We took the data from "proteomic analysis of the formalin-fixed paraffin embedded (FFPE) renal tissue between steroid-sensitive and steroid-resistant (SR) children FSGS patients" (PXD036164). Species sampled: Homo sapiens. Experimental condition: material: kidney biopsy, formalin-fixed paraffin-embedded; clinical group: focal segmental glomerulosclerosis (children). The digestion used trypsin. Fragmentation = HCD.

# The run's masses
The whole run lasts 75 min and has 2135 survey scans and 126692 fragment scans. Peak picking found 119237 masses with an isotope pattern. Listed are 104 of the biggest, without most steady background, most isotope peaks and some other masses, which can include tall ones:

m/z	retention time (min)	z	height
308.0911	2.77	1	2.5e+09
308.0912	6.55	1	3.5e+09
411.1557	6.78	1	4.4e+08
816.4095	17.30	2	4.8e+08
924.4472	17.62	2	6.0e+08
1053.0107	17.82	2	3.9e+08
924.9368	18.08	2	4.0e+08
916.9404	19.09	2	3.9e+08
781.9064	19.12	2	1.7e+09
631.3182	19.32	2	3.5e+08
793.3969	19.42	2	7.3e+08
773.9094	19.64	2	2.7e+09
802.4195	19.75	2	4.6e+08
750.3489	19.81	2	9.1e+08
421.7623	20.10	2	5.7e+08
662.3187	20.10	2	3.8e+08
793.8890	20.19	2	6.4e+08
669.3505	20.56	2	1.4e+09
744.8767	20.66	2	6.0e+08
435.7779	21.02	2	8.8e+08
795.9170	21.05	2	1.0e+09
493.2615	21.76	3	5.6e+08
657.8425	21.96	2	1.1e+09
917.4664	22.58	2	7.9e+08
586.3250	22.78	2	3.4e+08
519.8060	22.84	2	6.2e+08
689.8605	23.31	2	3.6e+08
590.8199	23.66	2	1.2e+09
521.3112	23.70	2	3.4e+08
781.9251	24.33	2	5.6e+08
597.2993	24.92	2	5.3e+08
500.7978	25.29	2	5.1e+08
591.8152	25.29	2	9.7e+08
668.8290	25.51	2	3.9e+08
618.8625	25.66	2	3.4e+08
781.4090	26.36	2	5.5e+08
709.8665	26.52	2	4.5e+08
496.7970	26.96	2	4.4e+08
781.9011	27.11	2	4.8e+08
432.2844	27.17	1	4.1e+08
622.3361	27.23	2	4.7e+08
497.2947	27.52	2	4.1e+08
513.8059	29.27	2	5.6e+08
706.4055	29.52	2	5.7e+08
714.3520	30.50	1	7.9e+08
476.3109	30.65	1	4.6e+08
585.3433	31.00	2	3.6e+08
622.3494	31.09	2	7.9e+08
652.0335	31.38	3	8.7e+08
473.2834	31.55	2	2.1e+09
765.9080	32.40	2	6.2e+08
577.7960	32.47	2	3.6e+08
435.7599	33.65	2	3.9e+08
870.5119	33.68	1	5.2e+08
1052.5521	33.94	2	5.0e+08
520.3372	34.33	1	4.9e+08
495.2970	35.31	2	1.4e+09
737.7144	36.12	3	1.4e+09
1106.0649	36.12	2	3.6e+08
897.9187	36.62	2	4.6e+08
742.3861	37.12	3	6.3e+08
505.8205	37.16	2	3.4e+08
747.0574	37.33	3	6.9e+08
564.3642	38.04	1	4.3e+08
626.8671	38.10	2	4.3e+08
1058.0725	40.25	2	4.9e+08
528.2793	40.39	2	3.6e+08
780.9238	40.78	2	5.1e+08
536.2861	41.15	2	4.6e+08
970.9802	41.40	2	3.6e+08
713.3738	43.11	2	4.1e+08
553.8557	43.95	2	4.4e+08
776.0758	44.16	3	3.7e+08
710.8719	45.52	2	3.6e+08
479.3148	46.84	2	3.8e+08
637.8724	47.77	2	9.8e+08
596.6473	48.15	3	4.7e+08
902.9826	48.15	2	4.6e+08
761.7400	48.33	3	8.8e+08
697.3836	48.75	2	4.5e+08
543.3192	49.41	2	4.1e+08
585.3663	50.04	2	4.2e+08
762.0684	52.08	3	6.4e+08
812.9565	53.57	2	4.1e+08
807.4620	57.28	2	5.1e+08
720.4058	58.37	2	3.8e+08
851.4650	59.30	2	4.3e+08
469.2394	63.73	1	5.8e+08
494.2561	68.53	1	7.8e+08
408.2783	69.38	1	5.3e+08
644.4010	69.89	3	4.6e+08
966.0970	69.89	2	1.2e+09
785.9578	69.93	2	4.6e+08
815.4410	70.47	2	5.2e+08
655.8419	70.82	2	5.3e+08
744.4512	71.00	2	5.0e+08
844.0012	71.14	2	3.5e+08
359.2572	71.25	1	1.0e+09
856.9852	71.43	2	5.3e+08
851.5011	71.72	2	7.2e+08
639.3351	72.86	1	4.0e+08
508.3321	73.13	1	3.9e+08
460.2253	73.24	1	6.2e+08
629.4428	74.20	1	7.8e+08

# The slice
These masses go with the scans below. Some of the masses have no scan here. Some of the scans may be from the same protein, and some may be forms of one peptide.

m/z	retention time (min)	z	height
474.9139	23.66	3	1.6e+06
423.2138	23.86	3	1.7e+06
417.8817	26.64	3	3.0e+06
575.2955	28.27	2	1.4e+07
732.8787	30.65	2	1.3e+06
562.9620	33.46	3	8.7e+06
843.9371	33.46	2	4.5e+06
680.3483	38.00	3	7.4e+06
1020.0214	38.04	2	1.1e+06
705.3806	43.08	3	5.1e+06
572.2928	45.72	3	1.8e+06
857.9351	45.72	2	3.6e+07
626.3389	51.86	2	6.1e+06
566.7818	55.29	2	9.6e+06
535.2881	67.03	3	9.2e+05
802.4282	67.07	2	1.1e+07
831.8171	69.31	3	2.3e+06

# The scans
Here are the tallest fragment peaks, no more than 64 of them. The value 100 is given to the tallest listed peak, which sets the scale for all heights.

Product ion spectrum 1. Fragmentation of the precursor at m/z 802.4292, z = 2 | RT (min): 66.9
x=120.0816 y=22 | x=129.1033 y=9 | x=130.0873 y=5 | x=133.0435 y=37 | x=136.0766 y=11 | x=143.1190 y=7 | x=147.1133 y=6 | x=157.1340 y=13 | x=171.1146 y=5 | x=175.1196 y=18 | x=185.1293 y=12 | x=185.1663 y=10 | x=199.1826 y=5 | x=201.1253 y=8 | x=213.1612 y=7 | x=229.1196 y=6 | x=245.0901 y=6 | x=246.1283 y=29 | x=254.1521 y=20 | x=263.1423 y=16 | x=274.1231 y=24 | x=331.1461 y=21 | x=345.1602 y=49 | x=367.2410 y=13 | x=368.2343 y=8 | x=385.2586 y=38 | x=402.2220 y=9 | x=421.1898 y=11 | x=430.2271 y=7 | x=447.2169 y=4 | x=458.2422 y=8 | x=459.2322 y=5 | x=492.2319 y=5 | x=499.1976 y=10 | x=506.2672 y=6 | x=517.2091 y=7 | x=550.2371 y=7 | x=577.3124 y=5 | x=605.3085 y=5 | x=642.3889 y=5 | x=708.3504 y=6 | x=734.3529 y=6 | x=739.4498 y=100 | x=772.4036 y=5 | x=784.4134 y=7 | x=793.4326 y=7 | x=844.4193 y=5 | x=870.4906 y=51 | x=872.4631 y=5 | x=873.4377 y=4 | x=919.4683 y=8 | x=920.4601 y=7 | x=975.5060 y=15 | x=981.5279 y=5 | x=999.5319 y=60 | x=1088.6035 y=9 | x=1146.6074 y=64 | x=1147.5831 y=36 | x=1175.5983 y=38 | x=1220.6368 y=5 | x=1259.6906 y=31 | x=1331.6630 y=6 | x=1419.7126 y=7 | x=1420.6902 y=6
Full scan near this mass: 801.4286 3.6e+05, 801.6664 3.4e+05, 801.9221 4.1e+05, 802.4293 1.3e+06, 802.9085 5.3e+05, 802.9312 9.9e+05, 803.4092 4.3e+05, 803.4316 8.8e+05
Matches:
  ALC(cam)LFEMPTGVPLR 0.99
Source protein: Diamine oxidase [copper-containing] (AOC1, P19801)
What each peak is:
120.0816 immonium F
133.0435 immonium C(cam)
157.1340 a(2)
175.1196 y(1)
185.1293 b(2)
246.1283 internal LC(cam)-CO
254.1521 internal GVP
274.1231 internal LC(cam)
345.1602 b(3)
368.2343 y(3)-NH3
385.2586 y(3)
421.1898 internal C(cam)LF
458.2422 b(4)
550.2371 internal C(cam)LFE
605.3085 b(5)
642.3889 y(6)
734.3529 b(6)
739.4498 y(7)
870.4906 y(8)
981.5279 y(9)-H2O
999.5319 y(9)
1146.6074 y(10)
1259.6906 y(11)
1419.7126 y(12)

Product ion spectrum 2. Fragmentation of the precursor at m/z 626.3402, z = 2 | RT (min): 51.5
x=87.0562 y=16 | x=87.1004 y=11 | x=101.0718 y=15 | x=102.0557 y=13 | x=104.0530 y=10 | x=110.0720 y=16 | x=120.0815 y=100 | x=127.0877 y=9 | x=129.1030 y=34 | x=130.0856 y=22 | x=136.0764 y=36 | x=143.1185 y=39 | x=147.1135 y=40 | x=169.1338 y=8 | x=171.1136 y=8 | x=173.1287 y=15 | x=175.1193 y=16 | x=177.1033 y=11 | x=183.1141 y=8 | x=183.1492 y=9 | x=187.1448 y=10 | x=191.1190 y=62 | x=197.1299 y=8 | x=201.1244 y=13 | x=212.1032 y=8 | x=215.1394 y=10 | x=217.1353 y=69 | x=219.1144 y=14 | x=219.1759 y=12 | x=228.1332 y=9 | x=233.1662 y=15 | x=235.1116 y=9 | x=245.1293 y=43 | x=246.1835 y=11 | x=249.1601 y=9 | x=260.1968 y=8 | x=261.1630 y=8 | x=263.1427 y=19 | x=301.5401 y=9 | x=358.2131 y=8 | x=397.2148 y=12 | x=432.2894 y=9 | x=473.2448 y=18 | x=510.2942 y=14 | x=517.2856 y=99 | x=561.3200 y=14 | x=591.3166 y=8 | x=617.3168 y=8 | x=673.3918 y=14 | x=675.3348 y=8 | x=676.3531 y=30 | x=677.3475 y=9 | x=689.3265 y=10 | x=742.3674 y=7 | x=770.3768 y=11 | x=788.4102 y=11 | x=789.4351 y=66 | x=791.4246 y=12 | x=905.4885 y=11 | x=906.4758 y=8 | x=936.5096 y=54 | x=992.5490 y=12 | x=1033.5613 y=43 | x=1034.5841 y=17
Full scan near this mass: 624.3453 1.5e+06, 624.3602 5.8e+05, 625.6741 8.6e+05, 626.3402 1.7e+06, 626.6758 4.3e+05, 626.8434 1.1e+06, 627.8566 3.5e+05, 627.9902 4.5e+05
Matches:
  AFPFLDESVVK 0.99
Source protein: Flavin-containing monooxygenase 1 (FMO1, Q01740)
What each peak is:
102.0557 immonium E
120.0815 immonium F
129.1030 y(1)-H2O
130.0856 y(1)-NH3
147.1135 y(1)
191.1190 a(2)
217.1353 internal FP-CO
219.1144 b(2)
233.1662 internal FL-CO
245.1293 internal FP
246.1835 y(2)
261.1630 internal FL
358.2131 internal PFL
432.2894 y(4)
473.2448 internal PFLD
517.2856 y(9)^2+
561.3200 y(5)
676.3531 y(6)
789.4351 y(7)
936.5096 y(8)
1033.5613 y(9)

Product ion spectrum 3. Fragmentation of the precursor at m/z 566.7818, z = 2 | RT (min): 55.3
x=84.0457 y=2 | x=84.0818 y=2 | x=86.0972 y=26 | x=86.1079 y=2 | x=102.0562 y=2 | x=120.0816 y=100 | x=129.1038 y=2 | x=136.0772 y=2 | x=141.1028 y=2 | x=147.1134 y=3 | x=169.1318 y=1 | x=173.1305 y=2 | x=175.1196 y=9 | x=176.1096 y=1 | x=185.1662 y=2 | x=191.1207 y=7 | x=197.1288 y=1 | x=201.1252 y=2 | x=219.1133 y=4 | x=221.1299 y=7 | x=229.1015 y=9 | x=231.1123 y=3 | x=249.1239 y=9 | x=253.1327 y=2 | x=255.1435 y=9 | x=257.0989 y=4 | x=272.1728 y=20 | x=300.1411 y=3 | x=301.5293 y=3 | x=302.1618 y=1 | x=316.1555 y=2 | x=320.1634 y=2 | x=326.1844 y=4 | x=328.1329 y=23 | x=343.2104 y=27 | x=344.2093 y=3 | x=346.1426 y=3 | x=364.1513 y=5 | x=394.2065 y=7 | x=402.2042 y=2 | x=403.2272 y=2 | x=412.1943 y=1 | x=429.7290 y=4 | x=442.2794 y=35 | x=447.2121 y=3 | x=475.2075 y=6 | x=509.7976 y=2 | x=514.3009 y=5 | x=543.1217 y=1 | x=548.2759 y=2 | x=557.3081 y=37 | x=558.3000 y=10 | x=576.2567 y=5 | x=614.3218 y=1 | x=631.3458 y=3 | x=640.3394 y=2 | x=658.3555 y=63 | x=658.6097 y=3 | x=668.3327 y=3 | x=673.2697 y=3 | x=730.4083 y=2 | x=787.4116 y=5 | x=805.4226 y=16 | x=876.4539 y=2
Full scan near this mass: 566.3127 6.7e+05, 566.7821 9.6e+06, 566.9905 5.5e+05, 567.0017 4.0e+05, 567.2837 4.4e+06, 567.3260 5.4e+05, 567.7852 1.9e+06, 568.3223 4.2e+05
Matches:
  C(pyrocam)LAFTDVAPR 0.75
Source protein: Diamine oxidase [copper-containing] (AOC1, P19801), if the peptide is right
What each peak is:
86.0972 immonium L/I
120.0816 immonium F
175.1196 y(1)
191.1207 internal AF-CO
219.1133 internal AF
221.1299 internal FT-CO
229.1015 a(2)
231.1123 internal FT-H2O
249.1239 internal FT
255.1435 y(2)-NH3
257.0989 b(2)
272.1728 y(2)
300.1411 a(3)
320.1634 internal AFT
326.1844 y(3)-NH3
328.1329 b(3)
343.2104 y(3)
346.1426 internal FTD-H2O
364.1513 internal FTD
394.2065 y(7)-H2O^2+
429.7290 y(8)-H2O^2+
442.2794 y(4)
475.2075 b(4)
557.3081 y(5)
576.2567 b(5)
640.3394 y(6)-H2O
658.3555 y(6)
673.2697 b(6)-H2O
787.4116 y(7)-H2O
805.4226 y(7)
876.4539 y(8)

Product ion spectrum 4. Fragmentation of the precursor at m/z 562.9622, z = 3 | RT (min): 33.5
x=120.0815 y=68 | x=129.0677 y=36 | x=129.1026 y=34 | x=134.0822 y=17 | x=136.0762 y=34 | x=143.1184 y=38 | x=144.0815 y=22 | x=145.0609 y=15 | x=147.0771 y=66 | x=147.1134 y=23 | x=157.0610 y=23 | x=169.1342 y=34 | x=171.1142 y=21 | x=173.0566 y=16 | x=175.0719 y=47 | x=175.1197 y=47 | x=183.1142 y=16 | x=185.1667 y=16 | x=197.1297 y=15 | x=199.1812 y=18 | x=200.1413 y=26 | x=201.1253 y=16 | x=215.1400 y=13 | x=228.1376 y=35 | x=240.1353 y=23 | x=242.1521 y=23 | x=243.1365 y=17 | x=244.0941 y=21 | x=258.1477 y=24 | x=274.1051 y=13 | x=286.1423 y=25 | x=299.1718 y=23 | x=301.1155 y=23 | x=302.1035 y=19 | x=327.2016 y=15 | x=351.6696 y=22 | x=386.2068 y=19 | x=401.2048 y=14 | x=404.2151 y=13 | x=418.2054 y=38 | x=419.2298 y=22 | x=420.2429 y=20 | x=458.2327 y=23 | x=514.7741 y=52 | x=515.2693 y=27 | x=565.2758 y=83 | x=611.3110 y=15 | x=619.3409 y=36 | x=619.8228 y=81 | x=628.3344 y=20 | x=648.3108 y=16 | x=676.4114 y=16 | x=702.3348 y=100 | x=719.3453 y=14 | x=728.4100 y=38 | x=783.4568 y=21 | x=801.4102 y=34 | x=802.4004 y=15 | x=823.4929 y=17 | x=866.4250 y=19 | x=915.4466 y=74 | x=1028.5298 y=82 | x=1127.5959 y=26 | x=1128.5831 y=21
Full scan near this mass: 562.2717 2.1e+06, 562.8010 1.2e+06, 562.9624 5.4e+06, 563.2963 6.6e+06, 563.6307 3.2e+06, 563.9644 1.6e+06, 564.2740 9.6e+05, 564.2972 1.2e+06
Matches:
  SSSGLQVLNVHFGGER 0.99
Source protein: Diamine oxidase [copper-containing] (AOC1, P19801)
What each peak is:
120.0815 immonium F
143.1184 internal GL-CO
145.0609 internal SG
147.0771 a(2)
157.0610 b(2)-H2O
171.1142 internal GL
175.0719 b(2)
175.1197 y(1)
240.1353 internal SGL-H2O
242.1521 internal LQ
244.0941 b(3)-H2O
258.1477 internal SGL
299.1718 internal GLQ
301.1155 b(4)-H2O
327.2016 internal VLN
351.6696 y(6)^2+
386.2068 internal SGLQ
401.2048 y(7)^2+
418.2054 y(4)
514.7741 y(9)^2+
565.2758 y(5)
619.8228 y(11)-NH3^2+
628.3344 y(11)^2+
702.3348 y(6)
801.4102 y(7)
915.4466 y(8)
1028.5298 y(9)
1127.5959 y(10)

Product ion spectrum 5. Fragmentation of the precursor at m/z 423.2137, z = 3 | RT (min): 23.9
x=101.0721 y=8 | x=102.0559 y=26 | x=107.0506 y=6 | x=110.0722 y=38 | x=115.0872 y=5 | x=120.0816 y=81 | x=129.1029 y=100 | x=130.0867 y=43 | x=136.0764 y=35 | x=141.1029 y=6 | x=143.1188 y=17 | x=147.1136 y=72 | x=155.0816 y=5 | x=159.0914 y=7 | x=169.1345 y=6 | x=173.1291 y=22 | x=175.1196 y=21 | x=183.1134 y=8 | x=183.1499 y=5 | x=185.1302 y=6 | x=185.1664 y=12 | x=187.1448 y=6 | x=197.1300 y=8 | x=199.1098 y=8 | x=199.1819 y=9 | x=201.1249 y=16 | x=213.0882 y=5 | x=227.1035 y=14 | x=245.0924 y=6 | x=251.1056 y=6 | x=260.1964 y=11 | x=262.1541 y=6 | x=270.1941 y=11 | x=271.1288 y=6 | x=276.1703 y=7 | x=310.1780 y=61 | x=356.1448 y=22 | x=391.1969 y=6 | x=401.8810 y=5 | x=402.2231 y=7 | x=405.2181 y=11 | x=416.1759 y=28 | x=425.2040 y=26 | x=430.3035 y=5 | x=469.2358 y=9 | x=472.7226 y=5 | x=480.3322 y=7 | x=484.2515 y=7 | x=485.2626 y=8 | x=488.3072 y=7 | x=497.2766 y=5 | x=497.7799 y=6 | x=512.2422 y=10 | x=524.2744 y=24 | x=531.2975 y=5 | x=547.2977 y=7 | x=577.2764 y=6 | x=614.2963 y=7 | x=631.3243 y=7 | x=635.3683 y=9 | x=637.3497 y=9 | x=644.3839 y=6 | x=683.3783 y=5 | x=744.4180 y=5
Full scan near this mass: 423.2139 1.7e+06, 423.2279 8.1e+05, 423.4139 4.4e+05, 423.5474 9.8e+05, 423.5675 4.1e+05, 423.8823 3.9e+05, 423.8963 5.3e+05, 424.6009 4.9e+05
Matches:
  M(ox)YANHFDLLK 0.99
Source protein: Flavin-containing monooxygenase 1 (FMO1, Q01740)
What each peak is:
110.0722 immonium H
120.0816 immonium F
129.1029 y(1)-H2O
130.0867 y(1)-NH3
136.0764 immonium Y
147.1136 y(1)
187.1448 y(3)^2+
260.1964 y(2)
488.3072 y(4)
635.3683 y(5)

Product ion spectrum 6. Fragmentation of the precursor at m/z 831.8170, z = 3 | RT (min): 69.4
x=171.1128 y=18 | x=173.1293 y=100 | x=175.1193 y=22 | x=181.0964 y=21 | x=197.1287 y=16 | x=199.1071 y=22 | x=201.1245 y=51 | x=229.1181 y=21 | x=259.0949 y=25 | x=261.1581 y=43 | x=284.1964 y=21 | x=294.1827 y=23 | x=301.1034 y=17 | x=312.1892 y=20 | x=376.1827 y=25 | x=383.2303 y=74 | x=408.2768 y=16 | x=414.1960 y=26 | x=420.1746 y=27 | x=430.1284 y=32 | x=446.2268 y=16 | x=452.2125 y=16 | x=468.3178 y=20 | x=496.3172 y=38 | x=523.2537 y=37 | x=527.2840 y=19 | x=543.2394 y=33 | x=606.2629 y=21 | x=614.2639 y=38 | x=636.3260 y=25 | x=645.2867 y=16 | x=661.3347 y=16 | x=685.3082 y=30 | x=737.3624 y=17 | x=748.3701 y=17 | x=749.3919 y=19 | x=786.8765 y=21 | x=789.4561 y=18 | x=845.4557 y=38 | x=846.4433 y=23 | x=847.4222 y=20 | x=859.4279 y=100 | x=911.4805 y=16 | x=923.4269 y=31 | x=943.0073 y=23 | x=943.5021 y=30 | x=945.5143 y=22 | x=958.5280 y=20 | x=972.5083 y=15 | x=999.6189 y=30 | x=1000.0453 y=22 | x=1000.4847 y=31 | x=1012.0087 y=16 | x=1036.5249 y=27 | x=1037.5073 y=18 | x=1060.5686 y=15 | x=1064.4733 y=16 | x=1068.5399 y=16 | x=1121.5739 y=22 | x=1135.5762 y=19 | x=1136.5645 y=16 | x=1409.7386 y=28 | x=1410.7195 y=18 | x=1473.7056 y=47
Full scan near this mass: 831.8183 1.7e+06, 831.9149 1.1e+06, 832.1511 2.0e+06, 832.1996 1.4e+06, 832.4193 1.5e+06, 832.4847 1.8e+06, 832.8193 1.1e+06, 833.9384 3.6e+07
Matches:
  PTLAIIGLIKPLGSM(ox)IPTGETQAR 0.80
  PTLAIIGLIKP(ox)LGSMIPTGETQAR 0.10
These differ only in where the modification sits.
Source protein: Flavin-containing monooxygenase 1 (FMO1, Q01740)
What each peak is for the first candidate:
171.1128 a(2)
175.1193 y(1)
181.0964 b(2)-H2O
199.1071 b(2)
284.1964 a(3)
294.1827 b(3)-H2O
312.1892 b(3)
383.2303 b(4)
468.3178 a(5)
496.3172 b(5)
661.3347 y(6)
737.3624 y(14)^2+
859.4279 y(8)
943.0073 y(18)^2+
943.5021 y(18)^2+ iso1
972.5083 y(9)
1409.7386 y(14)-CH4SO

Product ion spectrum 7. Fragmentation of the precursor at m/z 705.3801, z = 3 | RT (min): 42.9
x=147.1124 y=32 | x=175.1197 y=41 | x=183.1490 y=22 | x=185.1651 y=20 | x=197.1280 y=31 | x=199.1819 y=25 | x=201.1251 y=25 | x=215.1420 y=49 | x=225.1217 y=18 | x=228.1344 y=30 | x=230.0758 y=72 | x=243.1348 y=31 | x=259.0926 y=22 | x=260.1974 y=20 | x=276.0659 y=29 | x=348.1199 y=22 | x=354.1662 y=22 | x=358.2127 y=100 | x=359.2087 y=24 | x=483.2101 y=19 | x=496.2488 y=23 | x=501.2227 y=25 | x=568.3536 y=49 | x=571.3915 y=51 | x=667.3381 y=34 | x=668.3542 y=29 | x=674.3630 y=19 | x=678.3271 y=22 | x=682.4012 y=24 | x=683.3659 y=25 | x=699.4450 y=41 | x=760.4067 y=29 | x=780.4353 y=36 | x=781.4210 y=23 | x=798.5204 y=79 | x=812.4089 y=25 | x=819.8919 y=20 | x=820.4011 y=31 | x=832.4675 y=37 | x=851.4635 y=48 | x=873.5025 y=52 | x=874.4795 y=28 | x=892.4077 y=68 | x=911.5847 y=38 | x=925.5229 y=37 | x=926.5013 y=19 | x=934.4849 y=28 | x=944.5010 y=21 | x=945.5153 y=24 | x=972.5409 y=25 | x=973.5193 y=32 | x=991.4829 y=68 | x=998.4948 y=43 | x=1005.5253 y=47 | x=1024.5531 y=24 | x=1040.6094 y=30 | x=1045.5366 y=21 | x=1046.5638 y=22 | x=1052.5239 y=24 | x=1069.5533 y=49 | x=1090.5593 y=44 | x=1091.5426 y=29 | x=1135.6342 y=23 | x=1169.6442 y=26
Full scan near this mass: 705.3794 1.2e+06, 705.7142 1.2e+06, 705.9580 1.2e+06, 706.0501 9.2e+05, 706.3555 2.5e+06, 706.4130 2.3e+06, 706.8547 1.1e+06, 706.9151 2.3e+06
Matches: unidentified

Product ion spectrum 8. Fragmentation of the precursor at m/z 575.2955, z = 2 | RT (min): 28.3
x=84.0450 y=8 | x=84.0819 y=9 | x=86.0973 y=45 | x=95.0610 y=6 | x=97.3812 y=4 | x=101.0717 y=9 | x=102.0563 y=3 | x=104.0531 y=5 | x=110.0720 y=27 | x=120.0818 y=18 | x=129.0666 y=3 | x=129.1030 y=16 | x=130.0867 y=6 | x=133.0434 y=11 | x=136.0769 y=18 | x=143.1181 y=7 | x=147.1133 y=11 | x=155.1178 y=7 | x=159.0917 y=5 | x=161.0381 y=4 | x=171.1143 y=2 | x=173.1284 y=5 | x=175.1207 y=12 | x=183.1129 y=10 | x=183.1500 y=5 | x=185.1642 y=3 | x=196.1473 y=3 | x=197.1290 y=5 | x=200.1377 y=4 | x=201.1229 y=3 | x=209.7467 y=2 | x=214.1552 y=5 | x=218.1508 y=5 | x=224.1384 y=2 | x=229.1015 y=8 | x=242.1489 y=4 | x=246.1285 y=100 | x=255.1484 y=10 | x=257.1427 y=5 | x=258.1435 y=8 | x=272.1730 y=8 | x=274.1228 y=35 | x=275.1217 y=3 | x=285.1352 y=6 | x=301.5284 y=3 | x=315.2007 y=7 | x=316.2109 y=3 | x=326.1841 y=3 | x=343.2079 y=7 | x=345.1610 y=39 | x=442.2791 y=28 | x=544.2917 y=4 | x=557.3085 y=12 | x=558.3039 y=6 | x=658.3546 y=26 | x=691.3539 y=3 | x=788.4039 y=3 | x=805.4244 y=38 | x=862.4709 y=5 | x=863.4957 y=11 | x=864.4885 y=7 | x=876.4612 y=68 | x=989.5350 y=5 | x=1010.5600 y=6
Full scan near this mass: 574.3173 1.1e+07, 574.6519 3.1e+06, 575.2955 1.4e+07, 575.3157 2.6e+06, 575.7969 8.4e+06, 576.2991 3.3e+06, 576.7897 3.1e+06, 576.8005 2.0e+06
Matches:
  C(cam)LAFTDVAPR 0.99
Source protein: Diamine oxidase [copper-containing] (AOC1, P19801)
What each peak is:
86.0973 immonium L/I
120.0818 immonium F
133.0434 a(1)
143.1181 internal VA-CO
171.1143 internal VA
175.1207 y(1)
246.1285 a(2)
255.1484 y(2)-NH3
272.1730 y(2)
274.1228 b(2)
326.1841 y(3)-NH3
343.2079 y(3)
345.1610 b(3)
442.2791 y(4)
557.3085 y(5)
658.3546 y(6)
788.4039 y(7)-NH3
805.4244 y(7)
876.4612 y(8)

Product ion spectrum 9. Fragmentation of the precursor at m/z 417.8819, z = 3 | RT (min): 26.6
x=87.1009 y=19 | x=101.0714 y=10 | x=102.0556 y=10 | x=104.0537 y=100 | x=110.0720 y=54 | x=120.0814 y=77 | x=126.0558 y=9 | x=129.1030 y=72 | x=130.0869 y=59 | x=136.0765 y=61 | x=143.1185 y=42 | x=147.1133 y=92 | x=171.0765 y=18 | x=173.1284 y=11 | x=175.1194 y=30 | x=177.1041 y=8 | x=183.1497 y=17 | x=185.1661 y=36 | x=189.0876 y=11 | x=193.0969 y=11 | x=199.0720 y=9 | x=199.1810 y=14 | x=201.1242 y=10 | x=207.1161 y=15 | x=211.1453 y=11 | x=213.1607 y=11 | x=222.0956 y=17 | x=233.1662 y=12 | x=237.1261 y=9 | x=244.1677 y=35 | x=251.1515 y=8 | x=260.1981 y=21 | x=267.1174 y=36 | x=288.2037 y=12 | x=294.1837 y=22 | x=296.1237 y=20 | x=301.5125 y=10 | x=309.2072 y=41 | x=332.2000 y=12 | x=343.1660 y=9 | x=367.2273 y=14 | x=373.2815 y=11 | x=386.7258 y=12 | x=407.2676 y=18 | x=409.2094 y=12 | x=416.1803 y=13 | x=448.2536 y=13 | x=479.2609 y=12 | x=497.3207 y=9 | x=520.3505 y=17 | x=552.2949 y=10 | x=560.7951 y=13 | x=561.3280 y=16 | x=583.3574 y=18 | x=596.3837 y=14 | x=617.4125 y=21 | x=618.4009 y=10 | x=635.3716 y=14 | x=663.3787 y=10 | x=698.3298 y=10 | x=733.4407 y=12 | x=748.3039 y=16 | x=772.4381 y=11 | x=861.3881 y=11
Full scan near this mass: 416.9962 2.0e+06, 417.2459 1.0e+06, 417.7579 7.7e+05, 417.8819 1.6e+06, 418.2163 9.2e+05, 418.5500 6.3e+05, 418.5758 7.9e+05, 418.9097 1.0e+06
Relative to scan 5, the neutral mass is about 16.00 Da lighter. The peaks in common include that scan's y(1), y(2) and y(5).
Matches:
  MYANHFDLLK 0.98
Source protein: Flavin-containing monooxygenase 1 (FMO1, Q01740)
What each peak is:
104.0537 immonium M
110.0720 immonium H
120.0814 immonium F
129.1030 y(1)-H2O
130.0869 y(1)-NH3
136.0765 immonium Y
147.1133 y(1)
260.1981 y(2)
267.1174 a(2)
373.2815 y(3)
386.7258 y(6)^2+
479.2609 y(8)^2+
560.7951 y(9)^2+
635.3716 y(5)
772.4381 y(6)

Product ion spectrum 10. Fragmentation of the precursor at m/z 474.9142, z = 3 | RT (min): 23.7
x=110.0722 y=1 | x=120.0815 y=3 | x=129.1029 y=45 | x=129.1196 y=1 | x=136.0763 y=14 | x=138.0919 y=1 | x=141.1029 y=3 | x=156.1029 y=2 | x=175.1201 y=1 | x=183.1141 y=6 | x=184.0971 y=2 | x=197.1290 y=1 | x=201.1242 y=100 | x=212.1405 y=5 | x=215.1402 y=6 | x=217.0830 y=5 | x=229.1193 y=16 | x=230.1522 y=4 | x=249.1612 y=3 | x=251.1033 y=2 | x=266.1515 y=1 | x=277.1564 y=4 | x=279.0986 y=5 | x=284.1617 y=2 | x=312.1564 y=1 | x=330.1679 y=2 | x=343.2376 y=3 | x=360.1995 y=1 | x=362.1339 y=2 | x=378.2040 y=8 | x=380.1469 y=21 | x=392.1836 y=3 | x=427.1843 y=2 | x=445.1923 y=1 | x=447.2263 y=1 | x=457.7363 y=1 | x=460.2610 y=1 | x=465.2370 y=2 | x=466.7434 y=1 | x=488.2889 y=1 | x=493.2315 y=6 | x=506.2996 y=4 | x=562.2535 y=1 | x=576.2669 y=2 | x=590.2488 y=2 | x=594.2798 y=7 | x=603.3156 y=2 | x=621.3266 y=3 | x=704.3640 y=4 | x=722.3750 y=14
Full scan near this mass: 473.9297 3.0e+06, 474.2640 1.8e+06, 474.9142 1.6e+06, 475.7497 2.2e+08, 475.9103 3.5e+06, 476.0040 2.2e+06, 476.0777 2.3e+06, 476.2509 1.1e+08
Matches: no confident match

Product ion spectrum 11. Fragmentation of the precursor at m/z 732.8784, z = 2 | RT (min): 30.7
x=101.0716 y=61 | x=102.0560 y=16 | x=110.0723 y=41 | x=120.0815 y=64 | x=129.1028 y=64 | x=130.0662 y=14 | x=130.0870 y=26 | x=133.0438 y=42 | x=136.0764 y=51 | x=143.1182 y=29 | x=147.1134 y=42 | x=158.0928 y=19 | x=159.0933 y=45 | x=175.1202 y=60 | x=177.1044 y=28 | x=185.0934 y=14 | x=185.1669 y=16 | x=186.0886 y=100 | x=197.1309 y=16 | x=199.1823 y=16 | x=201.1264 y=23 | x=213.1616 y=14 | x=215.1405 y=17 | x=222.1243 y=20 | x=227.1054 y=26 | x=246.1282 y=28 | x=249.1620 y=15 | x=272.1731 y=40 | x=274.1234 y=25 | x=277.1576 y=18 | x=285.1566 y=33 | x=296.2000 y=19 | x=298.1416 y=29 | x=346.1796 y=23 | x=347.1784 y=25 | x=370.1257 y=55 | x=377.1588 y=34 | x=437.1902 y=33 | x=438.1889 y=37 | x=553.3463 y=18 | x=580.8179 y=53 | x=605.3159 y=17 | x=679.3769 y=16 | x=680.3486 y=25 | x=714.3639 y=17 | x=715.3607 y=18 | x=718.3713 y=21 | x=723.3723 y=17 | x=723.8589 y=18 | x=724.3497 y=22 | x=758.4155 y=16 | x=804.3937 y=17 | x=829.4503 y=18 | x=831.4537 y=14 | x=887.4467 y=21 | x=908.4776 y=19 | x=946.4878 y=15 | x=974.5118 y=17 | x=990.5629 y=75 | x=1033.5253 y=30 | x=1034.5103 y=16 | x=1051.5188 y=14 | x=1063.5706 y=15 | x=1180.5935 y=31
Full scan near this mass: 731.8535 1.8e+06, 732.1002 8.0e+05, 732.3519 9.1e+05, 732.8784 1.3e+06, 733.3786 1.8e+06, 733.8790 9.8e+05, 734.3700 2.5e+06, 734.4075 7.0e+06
Matches:
  (cam)-AGVFSDLSNQELK 0.65
Source protein: Diamine oxidase [copper-containing] (AOC1, P19801), if the peptide is right
What each peak is:
101.0716 a(1)
102.0560 immonium E
120.0815 immonium F
129.1028 y(1)-H2O
130.0870 y(1)-NH3
147.1134 y(1)
158.0928 a(2)
186.0886 b(2)
285.1566 b(3)
718.3713 y(6)
723.8589 p-H2O^2+
724.3497 p-NH3^2+
831.4537 y(7)
946.4878 y(8)
1033.5253 y(9)
1180.5935 y(10)

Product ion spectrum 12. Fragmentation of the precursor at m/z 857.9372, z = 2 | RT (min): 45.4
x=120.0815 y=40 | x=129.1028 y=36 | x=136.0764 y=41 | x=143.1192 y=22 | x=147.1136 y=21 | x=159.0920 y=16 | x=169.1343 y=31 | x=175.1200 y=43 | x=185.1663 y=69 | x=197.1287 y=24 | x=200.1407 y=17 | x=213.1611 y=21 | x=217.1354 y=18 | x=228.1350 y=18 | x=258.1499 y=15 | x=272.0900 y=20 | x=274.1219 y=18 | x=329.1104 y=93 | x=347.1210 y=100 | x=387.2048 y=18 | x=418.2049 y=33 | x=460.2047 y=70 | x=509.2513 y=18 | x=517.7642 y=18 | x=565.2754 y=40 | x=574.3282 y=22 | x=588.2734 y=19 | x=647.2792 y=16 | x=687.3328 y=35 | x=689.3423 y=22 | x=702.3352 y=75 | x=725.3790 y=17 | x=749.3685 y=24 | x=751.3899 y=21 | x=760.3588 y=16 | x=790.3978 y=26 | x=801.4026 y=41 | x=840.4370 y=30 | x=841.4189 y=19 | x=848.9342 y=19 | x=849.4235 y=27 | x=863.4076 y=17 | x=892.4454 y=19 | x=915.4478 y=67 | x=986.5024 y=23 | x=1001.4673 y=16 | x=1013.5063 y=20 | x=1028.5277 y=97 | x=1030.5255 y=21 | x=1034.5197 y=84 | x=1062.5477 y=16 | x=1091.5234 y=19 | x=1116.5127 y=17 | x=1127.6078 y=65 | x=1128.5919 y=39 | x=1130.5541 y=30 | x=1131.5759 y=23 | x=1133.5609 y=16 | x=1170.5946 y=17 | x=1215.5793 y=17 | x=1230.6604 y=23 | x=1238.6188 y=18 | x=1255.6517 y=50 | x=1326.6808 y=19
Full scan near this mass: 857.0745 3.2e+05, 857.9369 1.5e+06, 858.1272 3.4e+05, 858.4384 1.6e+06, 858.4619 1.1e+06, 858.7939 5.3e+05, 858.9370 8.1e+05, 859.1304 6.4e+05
Relative to scan 4, the neutral mass is about 28.00 Da heavier. Shared peaks include scan 4's y(1), y(4), y(5), y(6), y(7), y(8), y(9) and y(10).
Matches:
  (fo)-SSSGLQVLNVHFGGER 0.90
Source protein: Diamine oxidase [copper-containing] (AOC1, P19801)
What each peak is:
120.0815 immonium F
175.1200 y(1)
185.1663 internal VL-CO
200.1407 internal QV-CO
213.1611 internal VL
228.1350 internal QV
272.0900 b(3)-H2O
329.1104 b(4)-H2O
347.1210 b(4)
418.2049 y(4)
460.2047 b(5)
565.2754 y(5)
687.3328 b(7)
702.3352 y(6)
801.4026 y(7)
848.9342 p-H2O^2+
849.4235 p-NH3^2+
915.4478 y(8)
1028.5277 y(9)
1127.6078 y(10)
1133.5609 b(11)-NH3
1238.6188 y(11)-NH3
1255.6517 y(11)

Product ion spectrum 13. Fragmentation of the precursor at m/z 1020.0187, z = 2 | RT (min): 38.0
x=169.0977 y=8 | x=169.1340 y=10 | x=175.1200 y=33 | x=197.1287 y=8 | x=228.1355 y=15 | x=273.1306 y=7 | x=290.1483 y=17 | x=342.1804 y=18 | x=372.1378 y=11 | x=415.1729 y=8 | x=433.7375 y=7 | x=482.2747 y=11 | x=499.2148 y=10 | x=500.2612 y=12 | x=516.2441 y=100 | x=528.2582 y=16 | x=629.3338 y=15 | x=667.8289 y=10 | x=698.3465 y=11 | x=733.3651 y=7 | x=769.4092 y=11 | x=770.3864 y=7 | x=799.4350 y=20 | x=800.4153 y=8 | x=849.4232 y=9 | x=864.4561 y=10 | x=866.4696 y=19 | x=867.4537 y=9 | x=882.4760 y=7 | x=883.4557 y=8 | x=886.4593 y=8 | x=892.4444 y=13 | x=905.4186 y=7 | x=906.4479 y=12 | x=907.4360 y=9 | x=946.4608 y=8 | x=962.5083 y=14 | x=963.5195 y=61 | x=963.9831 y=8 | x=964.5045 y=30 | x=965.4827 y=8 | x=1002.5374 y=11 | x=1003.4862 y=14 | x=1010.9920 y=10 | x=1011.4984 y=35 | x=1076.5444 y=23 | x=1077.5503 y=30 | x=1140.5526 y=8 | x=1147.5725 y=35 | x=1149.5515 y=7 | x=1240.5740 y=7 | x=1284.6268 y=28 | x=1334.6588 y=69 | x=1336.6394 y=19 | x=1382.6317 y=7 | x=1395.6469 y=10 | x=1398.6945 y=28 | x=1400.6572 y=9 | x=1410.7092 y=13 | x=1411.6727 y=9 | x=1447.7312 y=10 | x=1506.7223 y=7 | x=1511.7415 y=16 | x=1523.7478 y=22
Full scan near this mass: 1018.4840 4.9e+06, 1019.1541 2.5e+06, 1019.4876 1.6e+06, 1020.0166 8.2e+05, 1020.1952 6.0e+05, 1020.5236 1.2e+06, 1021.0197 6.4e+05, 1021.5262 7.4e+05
Matches:
  INNWLNHANYGLIPEDR 0.99
Source protein: Flavin-containing monooxygenase 1 (FMO1, Q01740)
What each peak is:
175.1200 y(1)
228.1355 b(2)
290.1483 y(2)
342.1804 b(3)
415.1729 internal NNW
499.2148 y(4)-NH3
500.2612 a(4)
516.2441 y(4)
528.2582 b(4)
629.3338 y(5)
799.4350 y(7)
849.4232 y(14)^2+
864.4561 a(7)
892.4444 b(7)
906.4479 y(15)^2+
946.4608 b(8)-NH3
962.5083 y(8)
1010.9920 p-H2O^2+
1011.4984 p-NH3^2+
1076.5444 y(9)
1077.5503 y(9) iso1
1147.5725 y(10)
1240.5740 b(10)
1284.6268 y(11)
1398.6945 y(12)
1410.7092 b(12)
1506.7223 b(13)-NH3
1511.7415 y(13)
1523.7478 b(13)

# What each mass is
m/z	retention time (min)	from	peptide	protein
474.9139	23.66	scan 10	unknown	-
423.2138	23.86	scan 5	M(ox)YANHFDLLK	FMO1
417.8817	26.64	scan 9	MYANHFDLLK	FMO1
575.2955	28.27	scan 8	C(cam)LAFTDVAPR	AOC1
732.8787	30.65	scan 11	(cam)-AGVFSDLSNQELK (uncertain)	AOC1, if the peptide is right
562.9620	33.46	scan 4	SSSGLQVLNVHFGGER	AOC1
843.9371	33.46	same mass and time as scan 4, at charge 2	SSSGLQVLNVHFGGER	AOC1
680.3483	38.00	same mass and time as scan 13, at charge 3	INNWLNHANYGLIPEDR	FMO1
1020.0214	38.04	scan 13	INNWLNHANYGLIPEDR	FMO1
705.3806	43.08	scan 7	unknown	-
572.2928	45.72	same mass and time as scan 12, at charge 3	(fo)-SSSGLQVLNVHFGGER	AOC1
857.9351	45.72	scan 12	(fo)-SSSGLQVLNVHFGGER	AOC1
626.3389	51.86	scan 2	AFPFLDESVVK	FMO1
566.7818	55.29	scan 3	C(pyrocam)LAFTDVAPR (uncertain)	AOC1, if the peptide is right
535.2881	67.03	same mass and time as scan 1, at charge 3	ALC(cam)LFEMPTGVPLR	AOC1
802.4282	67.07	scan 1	ALC(cam)LFEMPTGVPLR	AOC1
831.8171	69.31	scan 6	PTLAIIGLIKPLGSM(ox)IPTGETQAR (site uncertain)	FMO1

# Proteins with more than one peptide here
- Scans 1, 4, 8 and 12: 3 peptides of Diamine oxidase [copper-containing] (AOC1, P19801). These scans cover residues 181-190, 330-345 and 415-428 of its 751 residues. Scans 3 and 11 may belong here too.
- Scans 2, 5, 6, 9 and 13: 4 peptides of Flavin-containing monooxygenase 1 (FMO1, Q01740). These scans cover residues 93-102, 260-276, 334-344 and 364-387 of its 532 residues.